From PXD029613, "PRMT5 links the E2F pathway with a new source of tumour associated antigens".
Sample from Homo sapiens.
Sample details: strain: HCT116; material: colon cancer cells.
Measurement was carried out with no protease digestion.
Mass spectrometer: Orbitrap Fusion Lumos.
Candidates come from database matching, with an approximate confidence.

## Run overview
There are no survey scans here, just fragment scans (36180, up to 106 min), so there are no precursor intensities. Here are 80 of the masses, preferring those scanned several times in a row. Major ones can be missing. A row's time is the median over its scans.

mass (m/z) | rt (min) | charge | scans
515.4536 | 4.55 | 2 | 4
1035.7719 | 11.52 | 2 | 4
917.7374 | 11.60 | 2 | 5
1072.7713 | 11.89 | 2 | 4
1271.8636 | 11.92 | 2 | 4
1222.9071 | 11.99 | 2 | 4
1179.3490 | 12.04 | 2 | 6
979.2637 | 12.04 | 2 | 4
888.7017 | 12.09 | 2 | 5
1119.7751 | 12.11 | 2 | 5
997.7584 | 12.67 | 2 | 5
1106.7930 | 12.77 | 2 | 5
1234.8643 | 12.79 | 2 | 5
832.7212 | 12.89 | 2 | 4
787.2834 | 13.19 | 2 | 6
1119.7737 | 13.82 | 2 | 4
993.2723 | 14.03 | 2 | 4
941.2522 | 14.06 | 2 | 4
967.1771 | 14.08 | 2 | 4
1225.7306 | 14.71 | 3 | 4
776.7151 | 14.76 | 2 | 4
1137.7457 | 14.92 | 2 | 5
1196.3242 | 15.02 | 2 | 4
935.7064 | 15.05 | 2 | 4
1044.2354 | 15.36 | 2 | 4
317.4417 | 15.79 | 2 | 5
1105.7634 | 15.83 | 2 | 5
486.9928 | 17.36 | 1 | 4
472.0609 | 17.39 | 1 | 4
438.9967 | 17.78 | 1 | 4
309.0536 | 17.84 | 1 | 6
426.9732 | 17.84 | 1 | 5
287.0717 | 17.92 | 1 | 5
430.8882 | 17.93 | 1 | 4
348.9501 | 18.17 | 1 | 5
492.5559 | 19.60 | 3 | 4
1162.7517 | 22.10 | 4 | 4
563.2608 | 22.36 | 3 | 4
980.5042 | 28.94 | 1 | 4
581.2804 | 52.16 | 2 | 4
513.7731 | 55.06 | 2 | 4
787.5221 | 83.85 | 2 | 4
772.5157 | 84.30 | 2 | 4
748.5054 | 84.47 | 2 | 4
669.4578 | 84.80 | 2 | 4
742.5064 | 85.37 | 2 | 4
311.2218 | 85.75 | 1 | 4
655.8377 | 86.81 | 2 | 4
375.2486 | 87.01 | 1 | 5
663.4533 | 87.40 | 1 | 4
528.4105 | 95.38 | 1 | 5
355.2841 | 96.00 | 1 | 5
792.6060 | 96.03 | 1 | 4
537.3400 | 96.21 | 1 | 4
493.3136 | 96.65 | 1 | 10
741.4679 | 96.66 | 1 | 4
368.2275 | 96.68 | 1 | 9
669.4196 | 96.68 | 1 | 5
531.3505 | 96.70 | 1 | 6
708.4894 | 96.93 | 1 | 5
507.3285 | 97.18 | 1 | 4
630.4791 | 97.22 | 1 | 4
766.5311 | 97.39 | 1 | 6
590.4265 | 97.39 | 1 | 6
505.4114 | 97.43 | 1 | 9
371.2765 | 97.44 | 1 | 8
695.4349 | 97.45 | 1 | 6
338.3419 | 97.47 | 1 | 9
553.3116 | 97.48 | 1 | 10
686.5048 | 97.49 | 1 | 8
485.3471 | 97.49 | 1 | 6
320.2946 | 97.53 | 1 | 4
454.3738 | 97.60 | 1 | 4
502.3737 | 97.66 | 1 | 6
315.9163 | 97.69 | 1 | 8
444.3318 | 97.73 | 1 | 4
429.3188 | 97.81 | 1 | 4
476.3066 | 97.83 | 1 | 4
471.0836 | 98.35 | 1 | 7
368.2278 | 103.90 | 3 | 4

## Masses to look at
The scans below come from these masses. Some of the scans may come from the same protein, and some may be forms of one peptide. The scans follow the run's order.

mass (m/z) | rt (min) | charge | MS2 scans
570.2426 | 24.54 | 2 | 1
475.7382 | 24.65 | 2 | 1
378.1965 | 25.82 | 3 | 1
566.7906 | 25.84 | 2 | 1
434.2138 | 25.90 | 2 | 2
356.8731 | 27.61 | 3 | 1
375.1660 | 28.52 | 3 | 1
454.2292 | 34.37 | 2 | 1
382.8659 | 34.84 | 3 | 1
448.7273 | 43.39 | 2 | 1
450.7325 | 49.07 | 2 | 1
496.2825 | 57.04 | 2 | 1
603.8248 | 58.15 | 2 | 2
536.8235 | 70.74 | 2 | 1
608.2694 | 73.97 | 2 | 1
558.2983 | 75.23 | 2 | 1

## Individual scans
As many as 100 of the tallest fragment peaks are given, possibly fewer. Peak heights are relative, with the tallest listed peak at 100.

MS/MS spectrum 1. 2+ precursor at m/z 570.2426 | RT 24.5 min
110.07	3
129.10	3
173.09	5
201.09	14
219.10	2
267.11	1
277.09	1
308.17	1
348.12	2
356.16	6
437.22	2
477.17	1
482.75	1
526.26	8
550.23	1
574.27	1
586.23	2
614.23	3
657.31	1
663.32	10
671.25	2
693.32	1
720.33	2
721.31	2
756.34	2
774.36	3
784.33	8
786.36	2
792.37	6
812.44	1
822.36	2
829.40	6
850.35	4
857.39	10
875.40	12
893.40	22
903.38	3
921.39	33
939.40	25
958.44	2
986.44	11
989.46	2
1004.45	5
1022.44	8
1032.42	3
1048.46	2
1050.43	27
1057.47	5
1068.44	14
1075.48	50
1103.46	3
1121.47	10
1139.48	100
Ion assignments:
y2 +EA: 219.10
y3 +H: 356.16
y5 +GL: 526.26
y6 +H: 663.32
y7 +E: 792.37
y8 +M(ox): 939.40
y9 +E: 1068.44
b2 +AE: 201.09
b3 +M(ox): 348.12
b4 +E: 477.17
b5 +H: 614.23
b6 +G: 671.25
b7 +L: 784.33
b8 +H: 921.39
b9 +E: 1050.43
y7-H2O: 774.36
y8-CH4SO: 875.40
y9-CH4SO: 1004.45
b5-CH4SO: 550.23
b7-CH4SO: 720.33
b8-CH4SO: 857.39
b8-H2O: 903.38
b9-CH4SO: 986.44
b9-H2O: 1032.42
a2: 173.09
a5: 586.23
a7: 756.34
a8: 893.40
a9: 1022.44
prec: 1139.48
internal HGL: 308.17
internal EHGL: 437.22
imm(H): 110.07
Top candidate: AEM(ox)EHGLHEA
Posterior probability: 0.99

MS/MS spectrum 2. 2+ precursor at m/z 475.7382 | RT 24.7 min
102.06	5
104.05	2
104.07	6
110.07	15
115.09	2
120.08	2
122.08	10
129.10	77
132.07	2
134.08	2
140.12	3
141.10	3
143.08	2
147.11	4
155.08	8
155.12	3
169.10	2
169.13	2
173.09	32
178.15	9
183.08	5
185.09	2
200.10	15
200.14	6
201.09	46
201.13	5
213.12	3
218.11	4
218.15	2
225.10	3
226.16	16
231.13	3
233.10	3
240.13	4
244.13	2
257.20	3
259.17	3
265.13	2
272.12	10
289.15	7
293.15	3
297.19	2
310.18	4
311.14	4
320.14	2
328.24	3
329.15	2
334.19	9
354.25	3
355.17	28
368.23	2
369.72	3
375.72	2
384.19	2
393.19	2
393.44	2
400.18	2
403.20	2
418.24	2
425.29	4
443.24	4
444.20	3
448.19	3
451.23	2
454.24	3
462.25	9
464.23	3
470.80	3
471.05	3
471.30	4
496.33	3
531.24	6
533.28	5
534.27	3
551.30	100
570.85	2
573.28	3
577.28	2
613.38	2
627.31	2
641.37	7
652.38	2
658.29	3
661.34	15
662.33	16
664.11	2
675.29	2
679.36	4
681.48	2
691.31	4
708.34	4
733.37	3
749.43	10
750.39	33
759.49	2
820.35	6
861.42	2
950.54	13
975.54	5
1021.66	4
Ion assignments:
y2 +QA: 218.11
y3 +H: 355.17
y4 +V: 454.24
y5 +P: 551.30
y6 +Q: 679.36
y7 +A: 750.39
b2 +AE: 201.09
b3 +A: 272.12
b4 +Q: 400.18
b7 +PVH: 733.37
b8 +Q: 861.42
y2-H2O: 200.10
y5-NH3: 534.27
y6-NH3: 662.33
b2-H2O: 183.08
a2: 173.09
a3: 244.13
internal EAQ-H2O: 311.14
internal EAQ: 329.15
internal PVH: 334.19
internal QPVH: 462.25
imm(E): 102.06
imm(H): 110.07
Top candidate: AEAQPVHQA
Posterior probability: 0.99

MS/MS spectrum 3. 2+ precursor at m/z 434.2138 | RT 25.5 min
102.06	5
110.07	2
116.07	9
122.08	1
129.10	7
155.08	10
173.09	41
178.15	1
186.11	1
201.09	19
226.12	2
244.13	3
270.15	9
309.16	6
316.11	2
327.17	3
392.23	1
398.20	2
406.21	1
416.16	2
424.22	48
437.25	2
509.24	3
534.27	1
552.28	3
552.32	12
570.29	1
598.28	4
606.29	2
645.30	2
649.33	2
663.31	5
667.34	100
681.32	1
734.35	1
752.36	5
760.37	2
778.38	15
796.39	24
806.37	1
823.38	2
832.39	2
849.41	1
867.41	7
Ion assignments:
y1 +P: 116.07
y2 +G: 173.09
y3 +P: 270.15
y4 +G: 327.17
y5 +P: 424.22
y6 +K: 552.32
y7 +D: 667.34
y8 +E: 796.39
b2 +AE: 201.09
b3 +D: 316.11
b6 +KPG: 598.28
b8 +PG: 752.36
y2-H2O: 155.08
y4-H2O: 309.16
y7-H2O: 649.33
y8-H2O: 778.38
b8-H2O: 734.35
a6: 570.29
internal DK: 244.13
internal DKPG: 398.20
imm(E): 102.06
Top candidate: AEDKPGPGP
Posterior probability: 0.99

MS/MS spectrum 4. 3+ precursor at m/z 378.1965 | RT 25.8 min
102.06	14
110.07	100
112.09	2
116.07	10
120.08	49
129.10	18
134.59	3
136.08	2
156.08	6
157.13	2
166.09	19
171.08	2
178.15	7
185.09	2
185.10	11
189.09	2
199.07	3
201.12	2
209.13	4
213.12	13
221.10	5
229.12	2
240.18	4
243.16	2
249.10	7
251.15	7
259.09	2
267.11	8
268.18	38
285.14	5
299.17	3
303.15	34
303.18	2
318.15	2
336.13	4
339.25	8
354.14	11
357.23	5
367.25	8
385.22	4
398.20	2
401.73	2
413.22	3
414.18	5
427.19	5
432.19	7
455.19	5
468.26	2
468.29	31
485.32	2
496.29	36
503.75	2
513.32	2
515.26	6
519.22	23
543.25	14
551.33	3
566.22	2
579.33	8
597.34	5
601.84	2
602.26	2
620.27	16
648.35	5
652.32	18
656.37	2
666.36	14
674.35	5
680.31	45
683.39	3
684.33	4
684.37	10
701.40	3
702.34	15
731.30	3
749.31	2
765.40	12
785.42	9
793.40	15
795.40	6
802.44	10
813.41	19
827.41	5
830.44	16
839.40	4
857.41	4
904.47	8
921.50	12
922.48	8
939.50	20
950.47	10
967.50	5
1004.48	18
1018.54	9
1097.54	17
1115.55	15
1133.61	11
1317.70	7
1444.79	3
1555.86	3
Ion assignments:
y1 +F: 166.09
y2 +H: 303.15
y3 +E: 432.19
y4 +S: 519.22
y5 +T: 620.27
y6 +E: 749.31
y8 +RV: 1004.48
b4: 513.32
b6 +TS: 701.40
b7 +E: 830.44
b8 +H: 967.50
y2-H2O: 285.14
y3-H2O: 414.18
y5-H2O: 602.26
y6-H2O: 731.30
b2-NH3: 268.18
b2-NH3^2+: 134.59
b3-NH3: 367.25
b4-NH3: 496.29
b5-NH3: 597.34
b5-NH3^2+: 299.17
b6-H2O: 683.39
b6-NH3: 684.37
b7-NH3: 813.41
b8-NH3: 950.47
a4: 485.32
a7: 802.44
a8: 939.50
internal TS-H2O: 171.08
internal TS: 189.09
internal VE-CO: 201.12
internal VE: 229.12
internal EH-H2O: 249.10
internal EH: 267.11
internal SEH-H2O: 336.13
internal SEH: 354.14
internal RVE: 385.22
internal TSEH: 455.19
imm(E): 102.06
imm(H): 110.07
imm(R-NH3): 112.09
imm(F): 120.08
Top candidate: KRVETSEHF
Posterior probability: 0.99

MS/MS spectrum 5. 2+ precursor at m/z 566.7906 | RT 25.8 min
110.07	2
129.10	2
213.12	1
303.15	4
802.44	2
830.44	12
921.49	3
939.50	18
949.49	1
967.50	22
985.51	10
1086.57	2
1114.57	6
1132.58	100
The same neutral mass as scan 4, at another charge and at about the same time. The peaks in common include that scan's b7, b8 and y2.
Ion assignments:
y2 +HF: 303.15
b7: 830.44
b8 +H: 967.50
b8-H2O: 949.49
a7: 802.44
a8: 939.50
prec: 1132.58
imm(H): 110.07
Top candidate: KRVETSEHF
Posterior probability: 0.90

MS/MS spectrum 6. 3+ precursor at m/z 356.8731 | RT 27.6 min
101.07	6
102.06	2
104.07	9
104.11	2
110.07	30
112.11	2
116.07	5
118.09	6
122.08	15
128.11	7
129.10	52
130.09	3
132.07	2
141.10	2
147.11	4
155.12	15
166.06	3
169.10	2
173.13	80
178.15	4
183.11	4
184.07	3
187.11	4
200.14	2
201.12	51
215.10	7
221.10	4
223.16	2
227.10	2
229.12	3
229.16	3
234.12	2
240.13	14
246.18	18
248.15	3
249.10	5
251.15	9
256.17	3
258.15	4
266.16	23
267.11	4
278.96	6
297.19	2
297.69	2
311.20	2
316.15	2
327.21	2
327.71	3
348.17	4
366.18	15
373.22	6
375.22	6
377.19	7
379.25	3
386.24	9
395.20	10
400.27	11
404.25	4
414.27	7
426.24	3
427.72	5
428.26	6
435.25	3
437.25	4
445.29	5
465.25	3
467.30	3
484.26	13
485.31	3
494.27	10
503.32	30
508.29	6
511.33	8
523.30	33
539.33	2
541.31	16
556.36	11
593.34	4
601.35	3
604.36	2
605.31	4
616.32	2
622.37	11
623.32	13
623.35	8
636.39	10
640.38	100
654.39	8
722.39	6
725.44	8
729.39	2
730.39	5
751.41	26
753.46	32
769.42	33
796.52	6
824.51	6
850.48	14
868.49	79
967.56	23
Ion assignments:
y1 +V: 118.09
y2 +K: 246.18
y3 +E: 375.22
y4 +K: 503.32
y5 +H: 640.38
y6 +I: 753.46
y7 +D: 868.49
y8 +V: 967.56
b2 +TV: 201.12
b3 +D: 316.15
y2-NH3: 229.16
y4-H2O: 485.31
y5-H2O: 622.37
y5-NH3: 623.35
y7-H2O: 850.48
y7-NH3^2+: 426.24
b2-H2O: 183.11
a2: 173.13
internal VD-CO: 187.11
internal VD: 215.10
internal IH-CO: 223.16
internal DI: 229.12
internal KE-H2O: 240.13
internal IH: 251.15
internal KE: 258.15
internal HK: 266.16
internal DIH: 366.18
internal HKE-H2O: 377.19
internal IHK: 379.25
internal KEK: 386.24
internal HKE: 395.20
internal VDIH: 465.25
internal DIHK: 494.27
internal IHKE: 508.29
internal HKEK: 523.30
imm(E): 102.06
imm(H): 110.07
Top candidate: TVDIHKEKV
Posterior probability: 0.99

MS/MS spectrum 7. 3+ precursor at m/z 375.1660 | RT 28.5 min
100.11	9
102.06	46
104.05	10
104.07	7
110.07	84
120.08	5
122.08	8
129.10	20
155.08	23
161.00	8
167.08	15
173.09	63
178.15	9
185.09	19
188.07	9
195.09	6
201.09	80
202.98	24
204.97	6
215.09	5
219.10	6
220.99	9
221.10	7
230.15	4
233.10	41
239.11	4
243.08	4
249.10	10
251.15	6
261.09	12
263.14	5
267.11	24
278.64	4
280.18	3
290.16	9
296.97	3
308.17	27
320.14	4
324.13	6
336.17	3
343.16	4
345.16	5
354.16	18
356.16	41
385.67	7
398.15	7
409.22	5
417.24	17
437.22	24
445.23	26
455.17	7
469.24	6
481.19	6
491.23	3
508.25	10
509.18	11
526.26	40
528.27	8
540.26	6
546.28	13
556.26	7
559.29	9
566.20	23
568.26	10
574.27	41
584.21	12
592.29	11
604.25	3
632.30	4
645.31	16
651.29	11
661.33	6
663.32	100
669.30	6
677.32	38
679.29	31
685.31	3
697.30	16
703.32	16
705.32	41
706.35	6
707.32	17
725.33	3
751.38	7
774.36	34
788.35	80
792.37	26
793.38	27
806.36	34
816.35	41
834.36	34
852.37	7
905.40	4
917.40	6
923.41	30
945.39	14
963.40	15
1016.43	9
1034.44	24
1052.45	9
Compared with scan 1, this peptide measures about 15.99 Da lighter. Recurring here: that scan's b2, y2, y3, y5, y6 and y7. Moved by the same mass: scan 1's b8 to 905.40, b9 to 1034.44, y8 to 923.41, y9 to 1052.45.
Ion assignments:
y2 +EA: 219.10
y3 +H: 356.16
y4 +L: 469.24
y5 +G: 526.26
y6 +H: 663.32
y7 +E: 792.37
y8 +M: 923.41
y9 +E: 1052.45
b2 +AE: 201.09
b8: 905.40
b9 +E: 1034.44
y5-H2O: 508.25
y6-H2O: 645.31
y7-H2O: 774.36
b9-H2O: 1016.43
a2: 173.09
internal HGL: 308.17
internal EHG: 324.13
internal MEH: 398.15
internal EHGL: 437.22
internal HGLH: 445.23
internal MEHG: 455.17
imm(E): 102.06
imm(M): 104.05
imm(H): 110.07
Top candidate: AEMEHGLHEA
Posterior probability: 0.99

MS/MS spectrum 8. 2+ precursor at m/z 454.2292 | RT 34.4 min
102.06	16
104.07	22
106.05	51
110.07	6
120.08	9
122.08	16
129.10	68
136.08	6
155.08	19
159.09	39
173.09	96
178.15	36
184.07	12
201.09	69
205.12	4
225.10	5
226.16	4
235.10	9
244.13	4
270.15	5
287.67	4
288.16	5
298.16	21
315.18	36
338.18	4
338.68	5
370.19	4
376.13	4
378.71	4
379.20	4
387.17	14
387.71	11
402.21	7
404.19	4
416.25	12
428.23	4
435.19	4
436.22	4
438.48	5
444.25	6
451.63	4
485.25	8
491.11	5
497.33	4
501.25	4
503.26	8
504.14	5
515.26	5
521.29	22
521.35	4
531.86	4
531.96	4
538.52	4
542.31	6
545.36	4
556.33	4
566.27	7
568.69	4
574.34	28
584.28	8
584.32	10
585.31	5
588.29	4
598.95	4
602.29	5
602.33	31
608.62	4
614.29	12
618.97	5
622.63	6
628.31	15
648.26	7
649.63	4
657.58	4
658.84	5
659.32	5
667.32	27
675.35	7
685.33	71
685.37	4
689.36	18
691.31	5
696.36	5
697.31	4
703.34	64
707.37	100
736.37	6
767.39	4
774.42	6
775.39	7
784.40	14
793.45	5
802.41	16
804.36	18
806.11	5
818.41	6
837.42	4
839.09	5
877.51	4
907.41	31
Ion assignments:
y1 +S: 106.05
y2 +V: 205.12
y5 +KST: 521.29
y6 +W: 707.37
b2 +AE: 201.09
b3 +W: 387.17
b4 +K: 515.26
b5 +S: 602.29
b6 +T: 703.34
b7 +V: 802.41
y3-H2O: 288.16
y6-H2O: 689.36
y7-H2O: 818.41
b5-H2O: 584.28
b6-H2O: 685.33
b7-H2O: 784.40
a2: 173.09
a6: 675.35
a7: 774.42
internal WK: 315.18
internal WKS: 402.21
internal KSTV: 416.25
internal WKST: 503.26
imm(E): 102.06
imm(W): 159.09
Top candidate: AEWKSTVS
Posterior probability: 0.99

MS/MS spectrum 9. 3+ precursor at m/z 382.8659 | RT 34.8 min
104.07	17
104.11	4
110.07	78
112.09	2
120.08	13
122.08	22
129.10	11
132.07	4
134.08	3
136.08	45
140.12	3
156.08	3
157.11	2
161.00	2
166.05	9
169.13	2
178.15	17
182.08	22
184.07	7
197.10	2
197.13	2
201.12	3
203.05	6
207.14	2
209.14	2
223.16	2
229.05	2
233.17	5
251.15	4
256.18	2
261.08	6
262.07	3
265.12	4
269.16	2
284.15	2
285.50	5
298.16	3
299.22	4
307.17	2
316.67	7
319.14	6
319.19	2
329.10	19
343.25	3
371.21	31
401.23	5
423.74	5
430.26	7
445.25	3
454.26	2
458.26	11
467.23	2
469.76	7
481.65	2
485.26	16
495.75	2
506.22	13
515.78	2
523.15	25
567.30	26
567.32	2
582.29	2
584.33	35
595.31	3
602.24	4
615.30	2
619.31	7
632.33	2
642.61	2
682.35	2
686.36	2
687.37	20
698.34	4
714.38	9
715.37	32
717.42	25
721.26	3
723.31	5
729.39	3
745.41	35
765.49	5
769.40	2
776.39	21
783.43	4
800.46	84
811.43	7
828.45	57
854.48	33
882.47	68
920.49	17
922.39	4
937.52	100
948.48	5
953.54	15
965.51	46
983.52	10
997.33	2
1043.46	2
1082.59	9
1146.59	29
Ion assignments:
y1 +Y: 182.08
y2 +H: 319.14
y6: 776.39
y8^2+ +VD: 495.75
b2 +RV: 256.18
b3 +D: 371.21
b5 +GR: 584.33
b6 +M: 715.37
b7 +L: 828.45
b8 +H: 965.51
b2-NH3^2+: 120.08
b5-NH3: 567.30
b5-NH3^2+: 284.15
b6-NH3: 698.34
b7-NH3: 811.43
b8-NH3: 948.48
a6: 687.37
a7: 800.46
a8: 937.52
prec: 1146.59
internal RML: 401.23
internal GRML: 458.26
imm(H): 110.07
imm(R-NH3): 112.09
imm(Y): 136.08
Top candidate: RVDGRMLHY
Posterior probability: 0.99

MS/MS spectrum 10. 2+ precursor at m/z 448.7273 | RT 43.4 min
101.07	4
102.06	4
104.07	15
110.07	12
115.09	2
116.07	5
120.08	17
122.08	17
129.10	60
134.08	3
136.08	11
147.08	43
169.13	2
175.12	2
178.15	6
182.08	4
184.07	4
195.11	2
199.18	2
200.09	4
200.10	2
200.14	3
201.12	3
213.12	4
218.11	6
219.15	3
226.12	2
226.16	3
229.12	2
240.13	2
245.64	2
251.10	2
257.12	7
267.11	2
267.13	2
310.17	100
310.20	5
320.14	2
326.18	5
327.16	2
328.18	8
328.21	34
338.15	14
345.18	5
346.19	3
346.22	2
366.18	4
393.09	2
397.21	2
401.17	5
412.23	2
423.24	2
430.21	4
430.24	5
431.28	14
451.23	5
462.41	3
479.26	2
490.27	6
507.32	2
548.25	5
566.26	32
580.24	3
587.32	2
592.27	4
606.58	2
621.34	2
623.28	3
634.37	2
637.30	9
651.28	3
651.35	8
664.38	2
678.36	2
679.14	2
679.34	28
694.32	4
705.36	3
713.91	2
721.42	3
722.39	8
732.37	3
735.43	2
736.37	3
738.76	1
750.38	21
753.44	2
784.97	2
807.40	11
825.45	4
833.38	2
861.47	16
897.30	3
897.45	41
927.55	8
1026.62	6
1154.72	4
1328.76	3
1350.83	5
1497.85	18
Ion assignments:
y2 +GA: 147.08
y3 +A: 218.11
b3 +AEH: 338.15
b4 +L: 451.23
b4^2+: 226.12
b5 +D: 566.26
b6 +L: 679.34
b7 +A: 750.38
b8 +G: 807.40
y3-H2O: 200.10
y7-H2O: 678.36
b3-H2O: 320.14
b5-H2O: 548.25
b7-H2O: 732.37
a4: 423.24
a6: 651.35
a7: 722.39
internal HLD: 366.18
internal HLDL: 479.26
imm(E): 102.06
imm(H): 110.07
Top candidate: AEHLDLAGA
Posterior probability: 0.99

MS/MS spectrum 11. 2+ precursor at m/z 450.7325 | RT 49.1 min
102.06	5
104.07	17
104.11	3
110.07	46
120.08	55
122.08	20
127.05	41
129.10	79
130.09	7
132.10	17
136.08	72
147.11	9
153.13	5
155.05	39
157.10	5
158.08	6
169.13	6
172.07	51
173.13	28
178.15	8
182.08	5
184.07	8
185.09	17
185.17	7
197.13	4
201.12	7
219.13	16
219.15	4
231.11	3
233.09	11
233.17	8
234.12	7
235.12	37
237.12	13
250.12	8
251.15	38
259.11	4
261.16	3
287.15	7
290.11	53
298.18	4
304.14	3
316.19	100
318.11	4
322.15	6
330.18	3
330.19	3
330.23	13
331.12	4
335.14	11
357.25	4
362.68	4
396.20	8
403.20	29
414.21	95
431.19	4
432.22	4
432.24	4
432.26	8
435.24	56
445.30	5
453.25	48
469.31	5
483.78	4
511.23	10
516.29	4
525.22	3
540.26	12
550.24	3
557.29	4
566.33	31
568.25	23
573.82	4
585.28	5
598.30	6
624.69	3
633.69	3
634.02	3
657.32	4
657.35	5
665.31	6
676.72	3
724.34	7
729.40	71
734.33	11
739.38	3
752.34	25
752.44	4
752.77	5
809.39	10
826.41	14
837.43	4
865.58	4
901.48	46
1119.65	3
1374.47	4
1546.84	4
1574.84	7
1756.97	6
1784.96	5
Ion assignments:
y1 +L: 132.10
y2 +S: 219.13
y3 +P: 316.19
y4 +H: 453.25
y5 +L: 566.33
y6 +Y: 729.40
b2 +GN: 172.07
b3 +Y: 335.14
b5 +LH: 585.28
y2-H2O: 201.12
y3-H2O: 298.18
y4-H2O: 435.24
y7-NH3: 826.41
b2-NH3: 155.05
b3-NH3: 318.11
b4-NH3: 431.19
b5-NH3: 568.25
b6-NH3: 665.31
b7-NH3: 752.34
a5: 557.29
internal PS-CO: 157.10
internal PS: 185.09
internal HP: 235.12
internal LH: 251.15
internal HPS-H2O: 304.14
internal HPS: 322.15
internal YLH: 414.21
imm(H): 110.07
imm(Y): 136.08
Top candidate: GNYLHPSL
Posterior probability: 0.99

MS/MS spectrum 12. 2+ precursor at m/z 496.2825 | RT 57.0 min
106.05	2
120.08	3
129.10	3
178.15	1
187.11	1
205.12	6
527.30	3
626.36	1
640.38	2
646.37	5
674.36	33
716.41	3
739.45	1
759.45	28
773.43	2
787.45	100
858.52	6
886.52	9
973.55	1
Ion assignments:
y1 +S: 106.05
y2 +V: 205.12
b5: 527.30
b6 +F: 674.36
b7 +L: 787.45
b8 +V: 886.52
y2-H2O: 187.11
a6: 646.37
a7: 759.45
a8: 858.52
imm(F): 120.08
Top candidate: AERVAFLVS
Posterior probability: 0.80
Competing matches: REGLAFLVS (prob. 0.15)

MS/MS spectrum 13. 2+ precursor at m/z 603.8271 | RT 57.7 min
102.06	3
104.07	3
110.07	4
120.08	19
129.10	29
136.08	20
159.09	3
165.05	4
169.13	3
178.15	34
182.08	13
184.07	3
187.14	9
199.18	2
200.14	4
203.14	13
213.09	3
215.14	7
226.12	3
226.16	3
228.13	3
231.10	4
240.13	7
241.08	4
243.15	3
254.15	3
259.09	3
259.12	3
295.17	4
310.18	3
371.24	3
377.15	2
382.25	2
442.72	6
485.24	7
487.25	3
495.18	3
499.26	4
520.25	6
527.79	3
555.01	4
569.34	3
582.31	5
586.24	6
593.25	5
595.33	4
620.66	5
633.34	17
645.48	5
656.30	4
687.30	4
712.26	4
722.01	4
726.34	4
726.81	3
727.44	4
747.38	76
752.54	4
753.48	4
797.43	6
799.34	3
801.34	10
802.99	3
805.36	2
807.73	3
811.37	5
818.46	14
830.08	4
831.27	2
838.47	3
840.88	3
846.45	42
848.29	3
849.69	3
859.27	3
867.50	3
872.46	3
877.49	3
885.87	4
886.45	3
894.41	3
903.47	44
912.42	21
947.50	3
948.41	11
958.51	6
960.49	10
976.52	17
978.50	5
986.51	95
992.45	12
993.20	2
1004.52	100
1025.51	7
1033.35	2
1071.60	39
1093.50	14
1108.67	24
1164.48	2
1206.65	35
Ion assignments:
y2 +IA: 203.14
b4: 520.25
b5 +L: 633.34
b6 +N: 747.38
b7 +V: 846.45
b8 +G: 903.47
b9 +T: 1004.52
b8-NH3: 886.45
b9-H2O: 986.51
a7: 818.46
a9: 976.52
prec: 1206.65
internal TI-CO: 187.14
internal LN-CO: 200.14
internal TI: 215.14
internal LN: 228.13
imm(E): 102.06
imm(Y): 136.08
Top candidate: REYALNVGTIA
Posterior probability: 0.99

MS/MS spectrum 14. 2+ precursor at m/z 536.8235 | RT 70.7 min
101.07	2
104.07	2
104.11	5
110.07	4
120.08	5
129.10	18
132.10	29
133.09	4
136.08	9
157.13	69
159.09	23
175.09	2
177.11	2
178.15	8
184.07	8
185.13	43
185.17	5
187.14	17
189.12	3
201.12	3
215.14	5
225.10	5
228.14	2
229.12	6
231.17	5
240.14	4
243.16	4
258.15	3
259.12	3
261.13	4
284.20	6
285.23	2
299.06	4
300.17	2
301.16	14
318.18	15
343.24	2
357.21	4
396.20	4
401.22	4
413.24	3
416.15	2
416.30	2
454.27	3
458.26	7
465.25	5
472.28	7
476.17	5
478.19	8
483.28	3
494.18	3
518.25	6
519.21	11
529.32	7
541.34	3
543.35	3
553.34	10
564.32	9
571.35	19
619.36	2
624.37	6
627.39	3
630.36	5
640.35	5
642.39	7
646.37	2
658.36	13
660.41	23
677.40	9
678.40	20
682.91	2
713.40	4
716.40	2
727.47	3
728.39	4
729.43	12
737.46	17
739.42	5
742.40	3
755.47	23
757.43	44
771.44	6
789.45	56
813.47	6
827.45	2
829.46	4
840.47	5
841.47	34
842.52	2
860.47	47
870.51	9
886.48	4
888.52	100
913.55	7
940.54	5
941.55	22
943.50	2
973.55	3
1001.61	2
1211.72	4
Ion assignments:
y1 +L: 132.10
y2 +W: 318.18
y5 +KTL: 660.41
y6 +E: 789.45
y7 +V: 888.52
y8 +L: 1001.61
b2 +AL: 185.13
b3 +V: 284.20
b4 +E: 413.24
b5 +K: 541.34
b6 +T: 642.39
b7 +L: 755.47
b8 +W: 941.55
y2-H2O: 300.17
y6-H2O: 771.44
y7-H2O: 870.51
b6-H2O: 624.37
b7-H2O: 737.46
a2: 157.13
a7: 727.47
a8: 913.55
internal VE-CO: 201.12
internal VE: 229.12
internal EK-H2O: 240.14
internal EK: 258.15
internal KTL: 343.24
internal VEK: 357.21
internal TLW: 401.22
internal VEKT: 458.26
internal EKTL: 472.28
internal KTLW: 529.32
imm(W): 159.09
Top candidate: ALVEKTLWL
Posterior probability: 0.99
Looks chimeric with: TLSERLWGL, charge 2, m/z 537.80; its peaks: y2 189.12, b2 215.14, y7 860.47, b7 886.48, b8 943.50, y8 973.55

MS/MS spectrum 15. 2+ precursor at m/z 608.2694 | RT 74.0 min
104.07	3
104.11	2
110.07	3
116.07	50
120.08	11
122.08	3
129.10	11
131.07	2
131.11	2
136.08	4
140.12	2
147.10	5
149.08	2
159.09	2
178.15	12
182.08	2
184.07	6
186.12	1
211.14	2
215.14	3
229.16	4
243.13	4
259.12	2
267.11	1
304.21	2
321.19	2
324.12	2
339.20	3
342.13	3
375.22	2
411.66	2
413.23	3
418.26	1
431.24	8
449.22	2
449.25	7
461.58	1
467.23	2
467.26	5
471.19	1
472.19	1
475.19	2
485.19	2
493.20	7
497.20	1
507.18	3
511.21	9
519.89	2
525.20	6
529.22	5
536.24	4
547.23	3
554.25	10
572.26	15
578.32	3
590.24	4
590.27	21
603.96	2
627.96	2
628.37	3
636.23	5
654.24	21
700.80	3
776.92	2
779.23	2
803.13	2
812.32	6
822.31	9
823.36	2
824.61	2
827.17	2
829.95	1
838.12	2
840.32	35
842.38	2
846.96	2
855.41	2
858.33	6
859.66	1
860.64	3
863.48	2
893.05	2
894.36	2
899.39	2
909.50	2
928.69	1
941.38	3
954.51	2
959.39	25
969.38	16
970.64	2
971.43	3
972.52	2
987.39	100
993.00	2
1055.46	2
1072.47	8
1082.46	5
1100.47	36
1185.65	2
Ion assignments:
y1 +P: 116.07
y2 +I: 229.16
b4: 525.20
b5 +E: 654.24
b6 +W: 840.32
b7 +F: 987.39
b8 +I: 1100.47
y2-H2O: 211.14
b4-H2O: 507.18
b5-H2O: 636.23
b6-H2O: 822.31
b6-H2O^2+: 411.66
b7-H2O: 969.38
b7-H2O^2+: 485.19
b8-H2O: 1082.46
a4: 497.20
a6: 812.32
a7: 959.39
a8: 1072.47
internal EH: 267.11
imm(H): 110.07
imm(F): 120.08
imm(W): 159.09
Top candidate: EEEHEWFIP
Posterior probability: 0.95

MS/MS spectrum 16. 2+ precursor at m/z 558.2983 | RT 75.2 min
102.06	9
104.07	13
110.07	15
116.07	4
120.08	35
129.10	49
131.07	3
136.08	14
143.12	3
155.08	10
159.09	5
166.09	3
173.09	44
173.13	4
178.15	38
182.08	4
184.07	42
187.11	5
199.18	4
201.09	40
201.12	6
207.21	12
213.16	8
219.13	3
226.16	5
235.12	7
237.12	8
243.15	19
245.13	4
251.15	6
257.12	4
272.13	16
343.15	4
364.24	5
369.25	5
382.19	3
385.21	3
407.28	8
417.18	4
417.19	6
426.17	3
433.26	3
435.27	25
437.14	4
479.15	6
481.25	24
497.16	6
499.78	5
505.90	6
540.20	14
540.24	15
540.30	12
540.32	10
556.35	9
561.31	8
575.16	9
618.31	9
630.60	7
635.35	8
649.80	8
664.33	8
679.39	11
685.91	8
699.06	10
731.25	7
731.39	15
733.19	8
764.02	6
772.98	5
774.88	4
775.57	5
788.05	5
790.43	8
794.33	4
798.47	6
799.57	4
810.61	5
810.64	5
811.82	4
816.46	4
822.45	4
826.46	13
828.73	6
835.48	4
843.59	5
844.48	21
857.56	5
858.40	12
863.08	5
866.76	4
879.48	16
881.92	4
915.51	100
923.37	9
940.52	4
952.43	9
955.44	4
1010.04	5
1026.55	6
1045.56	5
Ion assignments:
y2 +FA: 237.12
y4 +PF: 481.25
y5 +H: 618.31
y6 +L: 731.39
y7 +L: 844.48
y8 +A: 915.51
b2 +AE: 201.09
b3 +A: 272.13
b4 +L: 385.21
b6 +LH: 635.35
b8 +PF: 879.48
b9 +F: 1026.55
a2: 173.09
internal LLH: 364.24
internal HPF: 382.19
internal ALLH: 435.27
imm(E): 102.06
imm(H): 110.07
imm(F): 120.08
Top candidate: AEALLHPFFA
Posterior probability: 0.99

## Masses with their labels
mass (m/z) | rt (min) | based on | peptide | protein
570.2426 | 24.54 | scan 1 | AEM(ox)EHGLHEA | USP54
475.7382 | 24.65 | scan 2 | AEAQPVHQA | ZNF148
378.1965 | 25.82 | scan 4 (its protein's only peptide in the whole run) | KRVETSEHF | TMPO (rests on one peptide)
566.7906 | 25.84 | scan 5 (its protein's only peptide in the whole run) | KRVETSEHF | TMPO (rests on one peptide)
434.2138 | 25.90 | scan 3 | AEDKPGPGP | CHD6
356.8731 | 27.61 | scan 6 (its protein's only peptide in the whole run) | TVDIHKEKV | ABI2 (or a close relative) (rests on one peptide)
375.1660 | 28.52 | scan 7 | AEMEHGLHEA | USP54
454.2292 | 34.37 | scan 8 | AEWKSTVS | IARS1
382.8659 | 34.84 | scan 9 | RVDGRMLHY | PPFIBP1
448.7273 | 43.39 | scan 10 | AEHLDLAGA | PPFIBP1
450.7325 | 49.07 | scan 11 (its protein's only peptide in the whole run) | GNYLHPSL | SFSWAP (rests on one peptide)
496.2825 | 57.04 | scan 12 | AERVAFLVS (uncertain) | RTL6, if the peptide is right
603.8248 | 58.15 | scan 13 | REYALNVGTIA | ZNF148
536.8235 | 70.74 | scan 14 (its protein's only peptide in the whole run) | ALVEKTLWL | GNPAT (rests on one peptide)
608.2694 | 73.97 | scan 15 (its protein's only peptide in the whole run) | EEEHEWFIP | PAIP2 (rests on one peptide)
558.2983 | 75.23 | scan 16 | AEALLHPFFA | CLK3

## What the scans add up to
- Scans 2 and 13: 2 peptides of Zinc finger protein 148 (ZNF148, Q9UQR1). These scans cover residues 485-495 and 715-723 of its 794 residues.
- Scans 9 and 10: 2 peptides of Liprin-beta-1 (PPFIBP1, Q86W92). These scans cover residues 552-560 and 744-752 of its 1011 residues.